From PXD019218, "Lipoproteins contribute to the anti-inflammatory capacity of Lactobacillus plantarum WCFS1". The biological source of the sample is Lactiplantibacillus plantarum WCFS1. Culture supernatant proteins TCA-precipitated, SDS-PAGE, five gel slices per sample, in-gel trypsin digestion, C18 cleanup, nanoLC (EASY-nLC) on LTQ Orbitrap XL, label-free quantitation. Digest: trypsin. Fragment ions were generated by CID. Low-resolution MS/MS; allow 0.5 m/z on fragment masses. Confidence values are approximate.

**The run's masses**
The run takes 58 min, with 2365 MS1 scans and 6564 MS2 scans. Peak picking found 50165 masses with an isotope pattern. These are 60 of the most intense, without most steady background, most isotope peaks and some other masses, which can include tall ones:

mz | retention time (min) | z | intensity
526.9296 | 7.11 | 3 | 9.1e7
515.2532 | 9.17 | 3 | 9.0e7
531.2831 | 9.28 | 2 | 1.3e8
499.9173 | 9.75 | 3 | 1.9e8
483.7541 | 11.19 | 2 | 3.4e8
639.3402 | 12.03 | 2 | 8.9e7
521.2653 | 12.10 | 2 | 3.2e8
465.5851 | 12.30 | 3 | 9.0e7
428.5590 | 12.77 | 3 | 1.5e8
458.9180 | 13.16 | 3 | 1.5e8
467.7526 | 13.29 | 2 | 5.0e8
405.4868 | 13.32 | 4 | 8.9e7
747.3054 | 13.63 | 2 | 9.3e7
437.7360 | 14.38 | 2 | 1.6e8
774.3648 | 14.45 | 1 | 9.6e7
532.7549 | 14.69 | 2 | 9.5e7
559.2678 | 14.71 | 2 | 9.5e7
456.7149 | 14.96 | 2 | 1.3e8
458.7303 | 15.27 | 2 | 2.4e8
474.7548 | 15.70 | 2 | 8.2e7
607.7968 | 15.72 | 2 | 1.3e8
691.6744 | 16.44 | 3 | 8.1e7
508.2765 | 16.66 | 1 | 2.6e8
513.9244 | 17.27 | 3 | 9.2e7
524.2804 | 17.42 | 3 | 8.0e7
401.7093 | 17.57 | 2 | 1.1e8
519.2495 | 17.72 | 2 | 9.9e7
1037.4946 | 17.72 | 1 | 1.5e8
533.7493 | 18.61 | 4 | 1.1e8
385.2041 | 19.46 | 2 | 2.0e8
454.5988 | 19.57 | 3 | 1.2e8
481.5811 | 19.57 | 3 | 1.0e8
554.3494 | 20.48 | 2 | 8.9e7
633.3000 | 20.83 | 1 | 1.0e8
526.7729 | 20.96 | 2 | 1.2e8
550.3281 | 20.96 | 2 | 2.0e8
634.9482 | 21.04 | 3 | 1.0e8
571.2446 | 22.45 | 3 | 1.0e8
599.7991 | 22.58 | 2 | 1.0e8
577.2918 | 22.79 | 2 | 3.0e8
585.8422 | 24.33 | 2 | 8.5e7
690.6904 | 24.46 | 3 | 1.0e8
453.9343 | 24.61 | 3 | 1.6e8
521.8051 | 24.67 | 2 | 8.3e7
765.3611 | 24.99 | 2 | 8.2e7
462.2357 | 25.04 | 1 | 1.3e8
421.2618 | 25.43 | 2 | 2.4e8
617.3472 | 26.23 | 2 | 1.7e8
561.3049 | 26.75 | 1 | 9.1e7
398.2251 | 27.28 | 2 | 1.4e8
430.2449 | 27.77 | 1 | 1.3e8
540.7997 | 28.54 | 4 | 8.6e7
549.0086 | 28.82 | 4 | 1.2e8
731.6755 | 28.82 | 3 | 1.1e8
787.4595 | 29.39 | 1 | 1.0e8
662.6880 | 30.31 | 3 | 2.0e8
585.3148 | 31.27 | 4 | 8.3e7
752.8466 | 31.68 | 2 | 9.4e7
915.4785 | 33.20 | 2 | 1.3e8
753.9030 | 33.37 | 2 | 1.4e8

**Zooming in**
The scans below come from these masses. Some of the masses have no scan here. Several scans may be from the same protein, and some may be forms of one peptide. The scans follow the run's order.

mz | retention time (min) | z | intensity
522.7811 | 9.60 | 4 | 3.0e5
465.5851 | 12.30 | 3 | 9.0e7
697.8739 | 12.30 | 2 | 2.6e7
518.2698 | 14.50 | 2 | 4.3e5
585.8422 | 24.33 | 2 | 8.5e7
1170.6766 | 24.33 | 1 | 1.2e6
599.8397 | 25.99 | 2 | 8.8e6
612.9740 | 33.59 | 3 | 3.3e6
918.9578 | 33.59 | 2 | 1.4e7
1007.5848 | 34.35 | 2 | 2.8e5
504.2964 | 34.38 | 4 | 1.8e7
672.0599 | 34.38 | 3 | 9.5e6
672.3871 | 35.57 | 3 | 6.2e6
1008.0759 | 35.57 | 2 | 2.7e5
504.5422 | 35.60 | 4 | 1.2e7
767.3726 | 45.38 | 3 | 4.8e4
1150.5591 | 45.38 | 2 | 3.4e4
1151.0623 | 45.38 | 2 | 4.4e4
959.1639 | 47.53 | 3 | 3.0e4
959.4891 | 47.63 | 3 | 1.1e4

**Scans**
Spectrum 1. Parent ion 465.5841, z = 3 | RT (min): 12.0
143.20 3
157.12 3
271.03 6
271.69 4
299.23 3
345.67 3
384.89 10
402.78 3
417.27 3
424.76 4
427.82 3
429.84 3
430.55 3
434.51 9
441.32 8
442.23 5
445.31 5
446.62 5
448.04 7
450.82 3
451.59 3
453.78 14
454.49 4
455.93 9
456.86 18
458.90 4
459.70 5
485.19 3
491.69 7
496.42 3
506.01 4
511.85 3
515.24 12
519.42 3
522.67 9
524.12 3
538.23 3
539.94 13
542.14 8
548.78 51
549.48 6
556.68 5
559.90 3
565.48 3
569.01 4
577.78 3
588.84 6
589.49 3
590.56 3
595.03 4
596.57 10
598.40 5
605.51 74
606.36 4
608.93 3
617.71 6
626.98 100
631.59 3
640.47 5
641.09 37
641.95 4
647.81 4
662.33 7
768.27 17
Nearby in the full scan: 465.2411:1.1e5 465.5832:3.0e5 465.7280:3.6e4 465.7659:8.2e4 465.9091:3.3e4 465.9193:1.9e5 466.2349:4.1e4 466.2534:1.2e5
Potential peptides: {"AAGVNTIPHSTGAAK": "99%"}
Peak identities: 768.27 y8 | 384.89 y8++ | 548.78 y11++ | 626.98 y13++ | 143.20 b2 | 299.23 b4 | 539.94 y11-H2O++

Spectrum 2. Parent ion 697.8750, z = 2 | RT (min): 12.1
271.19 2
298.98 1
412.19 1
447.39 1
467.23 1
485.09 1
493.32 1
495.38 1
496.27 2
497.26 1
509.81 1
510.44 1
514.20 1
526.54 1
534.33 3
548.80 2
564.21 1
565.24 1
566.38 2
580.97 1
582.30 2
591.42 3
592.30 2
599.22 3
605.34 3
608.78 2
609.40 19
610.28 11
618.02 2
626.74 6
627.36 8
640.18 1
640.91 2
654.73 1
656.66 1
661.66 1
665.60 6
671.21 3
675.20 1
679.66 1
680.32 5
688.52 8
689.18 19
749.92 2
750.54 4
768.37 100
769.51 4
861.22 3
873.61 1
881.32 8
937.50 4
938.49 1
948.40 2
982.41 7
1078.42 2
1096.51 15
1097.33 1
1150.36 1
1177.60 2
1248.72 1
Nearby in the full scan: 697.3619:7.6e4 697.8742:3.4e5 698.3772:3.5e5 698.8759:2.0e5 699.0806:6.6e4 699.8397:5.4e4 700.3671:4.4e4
Same neutral mass as scan 1, at another charge and at about the same time. Shared peaks include that scan's y8, y11++ and y13++.
Potential peptides: {"AAGVNTIPHSTGAAK": "99%"}
Peak identities: 534.33 y6 | 671.21 y7 | 768.37 y8 | 881.32 y9 | 982.41 y10 | 1096.51 y11 | 548.80 y11++ | 626.74 y13++ | 627.36 b7 | 861.22 b9 | 496.27 b6-H2O | 609.40 b7-H2O | 599.22 a7 | 769.51 y8 M+1 | 1097.33 y11 M+1

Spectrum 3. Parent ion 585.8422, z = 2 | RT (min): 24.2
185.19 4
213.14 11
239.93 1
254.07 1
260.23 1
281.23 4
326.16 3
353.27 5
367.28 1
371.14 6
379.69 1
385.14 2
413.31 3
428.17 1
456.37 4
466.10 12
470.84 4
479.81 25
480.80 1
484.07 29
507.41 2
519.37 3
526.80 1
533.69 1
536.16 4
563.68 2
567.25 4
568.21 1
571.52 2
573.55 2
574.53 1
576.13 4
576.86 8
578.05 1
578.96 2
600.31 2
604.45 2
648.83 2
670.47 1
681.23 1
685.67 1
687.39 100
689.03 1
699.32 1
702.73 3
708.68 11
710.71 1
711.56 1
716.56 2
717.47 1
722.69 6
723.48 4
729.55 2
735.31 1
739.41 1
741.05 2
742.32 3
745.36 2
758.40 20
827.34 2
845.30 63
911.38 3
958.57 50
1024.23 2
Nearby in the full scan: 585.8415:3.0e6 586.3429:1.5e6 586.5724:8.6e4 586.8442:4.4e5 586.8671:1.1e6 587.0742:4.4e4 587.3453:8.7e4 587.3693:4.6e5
Potential peptides: {"VLISAPAGSDLK": "99%"}
Peak identities: 519.37 y5 | 687.39 y7 | 758.40 y8 | 845.30 y9 | 958.57 y10 | 479.81 y10++ | 213.14 b2 | 326.16 b3 | 413.31 b4 | 484.07 b5 | 911.38 b10 | 466.10 b5-H2O | 185.19 a2 | 385.14 a4 | 456.37 a5 | 576.86 parent-H2O++

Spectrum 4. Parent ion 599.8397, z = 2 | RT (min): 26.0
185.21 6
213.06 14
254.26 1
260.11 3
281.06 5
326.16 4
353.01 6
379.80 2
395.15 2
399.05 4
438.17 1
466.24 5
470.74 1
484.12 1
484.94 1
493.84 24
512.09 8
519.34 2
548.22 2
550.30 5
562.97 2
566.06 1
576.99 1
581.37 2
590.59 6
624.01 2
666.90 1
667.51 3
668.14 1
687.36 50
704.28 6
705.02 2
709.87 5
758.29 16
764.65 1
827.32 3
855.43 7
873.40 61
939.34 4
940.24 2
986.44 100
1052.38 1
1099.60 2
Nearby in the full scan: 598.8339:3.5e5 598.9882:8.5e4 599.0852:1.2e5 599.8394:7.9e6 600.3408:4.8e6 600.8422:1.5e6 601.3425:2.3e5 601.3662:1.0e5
Against scan 3, this peptide measures about 27.99 Da heavier. Shared peaks include that scan's b2, b3, y5, y7 and y8. Moved by the same mass, divided by the ion's charge: scan 3's b5 to 512.09, b10 to 939.34, y9 to 873.40, y10 to 986.44, y10++ to 493.84.
Potential peptides: {"VLIS[+27.9949]APAGSDLK": "90%"}
Peak identities: 260.11 y2 | 519.34 y5 | 687.36 y7 | 758.29 y8 | 873.40 y9 | 986.44 y10 | 493.84 y10++ | 1099.60 y11 | 550.30 y11++ | 213.06 b2 | 326.16 b3 | 512.09 b5 | 939.34 b10 | 855.43 y9-H2O | 185.21 a2 | 581.37 a6 | 940.24 b10 M+1

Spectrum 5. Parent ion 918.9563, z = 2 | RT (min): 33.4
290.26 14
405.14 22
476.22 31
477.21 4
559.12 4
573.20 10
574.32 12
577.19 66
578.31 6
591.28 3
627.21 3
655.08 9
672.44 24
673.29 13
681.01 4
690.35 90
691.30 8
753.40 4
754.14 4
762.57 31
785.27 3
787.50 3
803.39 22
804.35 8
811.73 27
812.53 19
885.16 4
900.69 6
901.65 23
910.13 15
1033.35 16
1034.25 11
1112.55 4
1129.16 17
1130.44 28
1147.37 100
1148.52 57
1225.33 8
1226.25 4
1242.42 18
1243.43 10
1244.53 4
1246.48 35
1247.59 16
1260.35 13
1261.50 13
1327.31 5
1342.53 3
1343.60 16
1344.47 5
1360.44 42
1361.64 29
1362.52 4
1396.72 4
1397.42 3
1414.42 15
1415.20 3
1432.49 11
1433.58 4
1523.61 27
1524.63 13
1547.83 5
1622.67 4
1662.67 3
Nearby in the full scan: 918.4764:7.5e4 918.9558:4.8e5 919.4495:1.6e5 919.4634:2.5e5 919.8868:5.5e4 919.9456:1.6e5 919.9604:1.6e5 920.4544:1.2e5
Potential peptides: {"TIVYNVNDDILTADDR": "99%"}
Peak identities: 290.26 y2 | 405.14 y3 | 476.22 y4 | 577.19 y5 | 803.39 y7 | 1033.35 y9 | 1147.37 y10 | 1246.48 y11 | 1360.44 y12 | 681.01 y12++ | 1523.61 y13 | 762.57 y13++ | 1622.67 y14 | 811.73 y14++ | 591.28 b5 | 1260.35 b11 | 1432.49 b13 | 1547.83 b14 | 1662.67 b15 | 559.12 y5-H2O | 785.27 y7-H2O | 1342.53 y12-H2O | 753.40 y13-H2O++ | 573.20 b5-H2O | 787.50 b7-NH3 | 1242.42 b11-H2O | 574.32 b5-NH3 or y10++ | 690.35 y6 or b6 | 1130.44 b10-NH3 or y10-NH3 | 1343.60 b12-H2O or y12-NH3 | 910.13 parent-H2O++ | 578.31 y5 M+1 | 1034.25 y9 M+1 | 1148.52 y10 M+1 | 1243.43 b11-H2O M+1 | 1247.59 y11 M+1 | 1433.58 b13 M+1 | 1524.63 y13 M+1

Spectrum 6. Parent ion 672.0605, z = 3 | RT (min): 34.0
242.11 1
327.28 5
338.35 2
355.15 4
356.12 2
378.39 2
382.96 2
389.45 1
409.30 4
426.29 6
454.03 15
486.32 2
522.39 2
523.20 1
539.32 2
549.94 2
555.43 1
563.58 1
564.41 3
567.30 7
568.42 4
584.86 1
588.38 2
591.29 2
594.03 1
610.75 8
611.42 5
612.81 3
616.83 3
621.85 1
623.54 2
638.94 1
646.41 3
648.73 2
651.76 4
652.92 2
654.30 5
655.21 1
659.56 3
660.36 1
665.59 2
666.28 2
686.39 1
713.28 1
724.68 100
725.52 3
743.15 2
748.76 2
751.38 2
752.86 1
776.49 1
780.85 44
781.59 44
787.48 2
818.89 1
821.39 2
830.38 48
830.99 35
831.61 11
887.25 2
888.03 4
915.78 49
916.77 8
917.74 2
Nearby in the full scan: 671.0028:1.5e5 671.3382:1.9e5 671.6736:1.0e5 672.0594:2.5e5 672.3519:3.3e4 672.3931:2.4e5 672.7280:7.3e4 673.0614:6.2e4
Potential peptides: {"ALGLVIPELNGKLQGHAQR": "99%"}
Peak identities: 611.42 y11++ | 724.68 y13++ | 780.85 y14++ | 830.38 y15++ | 887.25 y16++ | 915.78 y17++ | 355.15 b4 | 567.30 b6 | 646.41 b7-H2O | 426.29 a5 | 454.03 b9++ or b5

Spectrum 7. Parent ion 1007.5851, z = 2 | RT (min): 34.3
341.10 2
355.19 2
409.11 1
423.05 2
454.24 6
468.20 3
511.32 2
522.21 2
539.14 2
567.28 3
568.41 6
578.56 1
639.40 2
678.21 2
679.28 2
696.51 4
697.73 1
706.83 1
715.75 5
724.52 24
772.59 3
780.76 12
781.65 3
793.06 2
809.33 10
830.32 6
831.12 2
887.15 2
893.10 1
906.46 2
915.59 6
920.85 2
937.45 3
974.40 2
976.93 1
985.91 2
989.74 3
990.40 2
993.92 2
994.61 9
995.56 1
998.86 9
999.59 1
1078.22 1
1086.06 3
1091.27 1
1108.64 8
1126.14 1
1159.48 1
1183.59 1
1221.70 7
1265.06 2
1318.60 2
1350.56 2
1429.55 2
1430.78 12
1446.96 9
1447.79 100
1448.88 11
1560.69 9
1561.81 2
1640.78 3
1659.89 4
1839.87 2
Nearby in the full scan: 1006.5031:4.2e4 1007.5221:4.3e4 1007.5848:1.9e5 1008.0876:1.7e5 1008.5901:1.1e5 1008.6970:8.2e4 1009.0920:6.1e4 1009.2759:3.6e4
Same neutral mass as scan 6, at another charge and at about the same time. The peaks in common include scan 6's b6, y13++, y14++, y15++ and y17++.
Potential peptides: {"ALGLVIPELNGKLQGHAQR": "99%"}
Peak identities: 568.41 y5 | 696.51 y6 | 809.33 y7 | 937.45 y8 | 994.61 y9 | 1108.64 y10 | 1221.70 y11 | 1350.56 y12 | 1447.79 y13 | 724.52 y13++ | 1560.69 y14 | 780.76 y14++ | 1659.89 y15 | 830.32 y15++ | 915.59 y17++ | 454.24 b5 | 567.28 b6 | 1318.60 b13 | 1446.96 b14 | 1640.78 b16 | 1839.87 b18 | 678.21 y6-H2O | 1430.78 y13-NH3 | 998.86 parent-H2O++ | 995.56 y9 M+1 | 1448.88 y13 M+1 | 1561.81 y14 M+1

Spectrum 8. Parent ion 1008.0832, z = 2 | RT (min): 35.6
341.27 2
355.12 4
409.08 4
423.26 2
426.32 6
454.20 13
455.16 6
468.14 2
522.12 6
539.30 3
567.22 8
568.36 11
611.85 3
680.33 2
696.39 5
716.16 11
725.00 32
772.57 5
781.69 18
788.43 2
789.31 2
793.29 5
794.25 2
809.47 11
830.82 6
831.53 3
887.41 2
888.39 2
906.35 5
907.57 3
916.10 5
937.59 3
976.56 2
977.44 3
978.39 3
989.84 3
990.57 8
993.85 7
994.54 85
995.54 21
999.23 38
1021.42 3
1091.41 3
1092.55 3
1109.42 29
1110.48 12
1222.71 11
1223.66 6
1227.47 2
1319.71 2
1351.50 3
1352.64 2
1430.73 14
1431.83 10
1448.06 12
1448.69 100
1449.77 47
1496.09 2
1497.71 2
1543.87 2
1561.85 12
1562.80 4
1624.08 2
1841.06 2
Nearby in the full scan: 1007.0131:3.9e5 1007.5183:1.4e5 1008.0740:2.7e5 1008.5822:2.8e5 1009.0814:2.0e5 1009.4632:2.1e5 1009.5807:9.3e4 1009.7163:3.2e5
Against scan 6, this peptide measures about 0.99 Da heavier. Shared peaks include that scan's b4, b6, y11++, y13++, y16++ and y17++.
Potential peptides: {"ALGLVIPELN[+0.9840]GKLQGHAQR": "99%"}
Peak identities: 568.36 y5 | 696.39 y6 | 809.47 y7 | 937.59 y8 | 994.54 y9 | 1109.42 y10 | 1222.71 y11 | 611.85 y11++ | 1448.69 y13 | 725.00 y13++ | 1561.85 y14 | 781.69 y14++ | 887.41 y16++ | 916.10 y17++ | 355.12 b4 | 454.20 b5 | 567.22 b6 | 793.29 b8 | 1021.42 b10 | 1319.71 b13 | 1448.06 b14 | 1841.06 b18 | 976.56 y9-H2O | 977.44 y9-NH3 | 1092.55 y10-NH3 | 1543.87 y14-H2O | 772.57 y14-H2O++ | 1624.08 b16-H2O | 426.32 a5 | 539.30 a6 | 716.16 y13-H2O++ or b14-NH3++ | 1430.73 b14-NH3 or y13-H2O | 999.23 parent-H2O++ | 794.25 b8 M+1 | 995.54 y9 M+1 | 1110.48 y10 M+1 | 1223.66 y11 M+1 | 1449.77 y13 M+1 | 1562.80 y14 M+1

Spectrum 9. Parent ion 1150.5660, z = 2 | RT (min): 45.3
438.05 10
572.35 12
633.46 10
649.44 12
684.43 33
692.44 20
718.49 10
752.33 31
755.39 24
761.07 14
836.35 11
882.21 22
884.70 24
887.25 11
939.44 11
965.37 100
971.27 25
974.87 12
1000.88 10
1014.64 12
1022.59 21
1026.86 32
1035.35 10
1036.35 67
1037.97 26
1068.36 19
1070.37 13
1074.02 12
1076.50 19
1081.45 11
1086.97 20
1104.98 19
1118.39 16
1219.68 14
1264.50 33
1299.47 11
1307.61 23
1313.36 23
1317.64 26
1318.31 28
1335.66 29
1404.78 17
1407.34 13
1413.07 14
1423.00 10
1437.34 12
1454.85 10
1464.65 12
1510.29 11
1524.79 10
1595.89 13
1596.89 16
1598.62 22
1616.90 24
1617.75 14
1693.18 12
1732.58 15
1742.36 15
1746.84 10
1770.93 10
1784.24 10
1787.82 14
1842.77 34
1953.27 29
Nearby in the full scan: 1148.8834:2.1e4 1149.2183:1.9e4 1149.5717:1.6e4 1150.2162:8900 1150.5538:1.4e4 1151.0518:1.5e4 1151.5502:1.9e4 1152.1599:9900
Potential peptides: {"IVSAGSC[+57.0215]TTNC[+57.0215]LAPLAFFENK": "90%"}
Peak identities: 684.43 y5 | 755.39 y6 | 1036.35 y9 | 1524.79 y13 | 1000.88 y18++ | 1264.50 b12 | 1335.66 b13 | 1616.90 b16 | 1317.64 b13-H2O | 1746.84 b17-NH3 | 965.37 y8 or y17++ | 1617.75 b16 M+1

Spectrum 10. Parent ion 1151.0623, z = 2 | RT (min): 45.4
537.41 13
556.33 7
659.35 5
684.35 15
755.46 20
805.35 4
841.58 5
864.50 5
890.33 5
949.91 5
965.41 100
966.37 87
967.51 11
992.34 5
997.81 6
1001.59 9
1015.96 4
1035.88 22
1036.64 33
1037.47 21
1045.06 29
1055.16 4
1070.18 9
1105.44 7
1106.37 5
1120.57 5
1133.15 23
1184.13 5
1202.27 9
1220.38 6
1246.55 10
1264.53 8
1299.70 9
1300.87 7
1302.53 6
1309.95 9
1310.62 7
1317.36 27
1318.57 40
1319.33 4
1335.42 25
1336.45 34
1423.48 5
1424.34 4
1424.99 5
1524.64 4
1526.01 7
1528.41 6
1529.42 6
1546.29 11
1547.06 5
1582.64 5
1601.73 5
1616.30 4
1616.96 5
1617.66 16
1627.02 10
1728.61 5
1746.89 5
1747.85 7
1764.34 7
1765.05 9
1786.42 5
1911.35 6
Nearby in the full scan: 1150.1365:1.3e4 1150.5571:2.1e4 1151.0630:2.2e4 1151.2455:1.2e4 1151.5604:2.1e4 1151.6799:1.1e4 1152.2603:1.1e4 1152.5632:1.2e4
Potential peptides: {"IVSAGSC[+57.0215]TTN[+0.9840]C[+57.0215]LAPLAFFENK": "40%"}
Peak identities: 537.41 y4 | 684.35 y5 | 755.46 y6 | 965.41 y8 | 1036.64 y9 | 1309.95 y11 | 1526.01 y13 | 1627.02 y14 | 1001.59 y18++ | 1045.06 y19++ | 1336.45 b13 | 1617.66 b16 | 1765.05 b17 | 1318.57 b13-H2O | 1746.89 b17-H2O | 1747.85 b17-NH3 | 1037.47 y9 M+1

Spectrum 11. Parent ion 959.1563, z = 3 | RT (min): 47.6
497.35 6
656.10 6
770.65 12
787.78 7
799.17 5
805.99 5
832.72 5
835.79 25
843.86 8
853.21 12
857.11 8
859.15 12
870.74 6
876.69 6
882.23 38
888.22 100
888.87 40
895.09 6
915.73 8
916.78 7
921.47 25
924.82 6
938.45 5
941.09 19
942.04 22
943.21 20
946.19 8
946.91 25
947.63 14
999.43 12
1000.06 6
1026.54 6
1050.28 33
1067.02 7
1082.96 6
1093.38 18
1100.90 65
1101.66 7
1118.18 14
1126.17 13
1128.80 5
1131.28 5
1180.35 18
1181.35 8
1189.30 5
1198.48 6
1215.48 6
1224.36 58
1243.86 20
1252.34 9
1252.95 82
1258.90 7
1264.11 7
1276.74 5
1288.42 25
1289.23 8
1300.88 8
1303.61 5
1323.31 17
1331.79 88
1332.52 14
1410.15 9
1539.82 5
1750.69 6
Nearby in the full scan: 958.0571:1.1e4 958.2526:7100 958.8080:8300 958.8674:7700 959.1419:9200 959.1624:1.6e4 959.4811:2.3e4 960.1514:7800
Potential peptides: {"IVSAGSC[+57.0215]TTNC[+57.0215]LAPLAFFENKEFGIK via the M+1 peak": "85%", "IVSAGSC[+57.0215]TTN[+0.9840]C[+57.0215]LAPLAFFENKEFGIK": "10%"}
Deamidation and a 13C precursor both add about 1 Da.
Peak identities for the leading candidate: 1539.82 y13 | 770.65 y13++ | 805.99 y14++ | 999.43 y17++ | 1050.28 y18++ | 1100.90 y19++ | 1180.35 y20++ | 1224.36 y21++ | 1252.95 y22++ | 1288.42 y23++ | 859.15 y23+++ | 1331.79 y24++ | 888.22 y24+++ | 921.47 y25+++ | 1243.86 y22-H2O++ | 497.35 b6-H2O | 946.91 b18-H2O++ | 835.79 y22+++ or y7 | 882.23 b17++ or y24-H2O+++

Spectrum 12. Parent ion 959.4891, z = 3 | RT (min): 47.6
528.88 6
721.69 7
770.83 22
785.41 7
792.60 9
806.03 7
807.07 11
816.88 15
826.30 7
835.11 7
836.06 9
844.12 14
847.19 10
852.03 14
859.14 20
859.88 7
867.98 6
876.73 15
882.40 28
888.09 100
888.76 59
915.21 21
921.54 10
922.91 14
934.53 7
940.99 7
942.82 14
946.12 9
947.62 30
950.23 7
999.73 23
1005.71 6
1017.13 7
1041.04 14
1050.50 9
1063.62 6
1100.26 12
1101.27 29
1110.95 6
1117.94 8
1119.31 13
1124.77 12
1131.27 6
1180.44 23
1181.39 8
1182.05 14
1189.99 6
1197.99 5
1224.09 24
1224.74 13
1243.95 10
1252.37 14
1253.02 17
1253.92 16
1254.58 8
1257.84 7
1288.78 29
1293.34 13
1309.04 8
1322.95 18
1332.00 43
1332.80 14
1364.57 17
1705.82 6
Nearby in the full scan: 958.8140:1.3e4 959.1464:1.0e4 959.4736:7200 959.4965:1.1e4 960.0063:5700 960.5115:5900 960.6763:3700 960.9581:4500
Potential peptides: {"IVSAGSC[+57.0215]TTNC[+57.0215]LAPLAFFENKEFGIK via the M+2 peak": "45%", "IVSAGSC[+57.0215]TTNC[+57.0215]LAPLAFFEN[+0.9840]KEFGIK via the M+1 peak": "40%", "IVSAGSC[+57.0215]TTN[+0.9840]C[+57.0215]LAPLAFFENKEFGIK via the M+1 peak": "15%"}
Deamidation and a 13C precursor both add about 1 Da.
Peak identities for the leading candidate: 770.83 y13++ | 806.03 y14++ | 942.82 y16++ | 999.73 y17++ | 1050.50 y18++ | 1180.44 y20++ | 1224.09 y21++ | 1253.02 y22++ | 1332.00 y24++ | 888.09 y24+++ | 1364.57 b25++ | 1041.04 y18-H2O++

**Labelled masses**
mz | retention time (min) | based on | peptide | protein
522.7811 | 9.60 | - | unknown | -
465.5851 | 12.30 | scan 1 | AAGVNTIPHSTGAAK | gapB
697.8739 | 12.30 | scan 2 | AAGVNTIPHSTGAAK | gapB
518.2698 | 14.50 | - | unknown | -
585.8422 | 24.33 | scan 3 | VLISAPAGSDLK | gapB
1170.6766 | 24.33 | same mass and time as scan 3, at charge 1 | VLISAPAGSDLK | gapB
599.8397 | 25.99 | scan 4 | VLIS[+27.9949]APAGSDLK | gapB
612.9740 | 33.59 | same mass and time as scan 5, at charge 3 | TIVYNVNDDILTADDR | gapB
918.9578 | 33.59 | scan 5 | TIVYNVNDDILTADDR | gapB
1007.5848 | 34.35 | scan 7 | ALGLVIPELNGKLQGHAQR | gapB
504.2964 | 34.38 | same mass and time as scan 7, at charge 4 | ALGLVIPELNGKLQGHAQR | gapB
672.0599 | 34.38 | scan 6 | ALGLVIPELNGKLQGHAQR | gapB
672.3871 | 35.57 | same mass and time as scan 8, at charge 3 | ALGLVIPELN[+0.9840]GKLQGHAQR | gapB
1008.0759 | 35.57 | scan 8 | ALGLVIPELN[+0.9840]GKLQGHAQR | gapB
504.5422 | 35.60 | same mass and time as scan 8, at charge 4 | ALGLVIPELN[+0.9840]GKLQGHAQR | gapB
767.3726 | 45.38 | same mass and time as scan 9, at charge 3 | IVSAGSC[+57.0215]TTNC[+57.0215]LAPLAFFENK | gapB
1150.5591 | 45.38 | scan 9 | IVSAGSC[+57.0215]TTNC[+57.0215]LAPLAFFENK | gapB
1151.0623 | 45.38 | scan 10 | IVSAGSC[+57.0215]TTN[+0.9840]C[+57.0215]LAPLAFFENK (only a guess) | gapB, if the peptide is right
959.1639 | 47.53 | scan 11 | IVSAGSC[+57.0215]TTNC[+57.0215]LAPLAFFENKEFGIK via the M+1 peak | gapB
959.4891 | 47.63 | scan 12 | IVSAGSC[+57.0215]TTNC[+57.0215]LAPLAFFENKEFGIK via the M+2 peak (uncertain) | gapB

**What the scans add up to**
- Scans 1, 2, 3, 4, 5, 6, 7, 8, 9, 11 and 12: 6 peptides of Glyceraldehyde-3-phosphate dehydrogenase (gapB, F9UM10). These scans cover residues 122-175 and 206-239 of its 340 residues. Scan 10 may belong here too.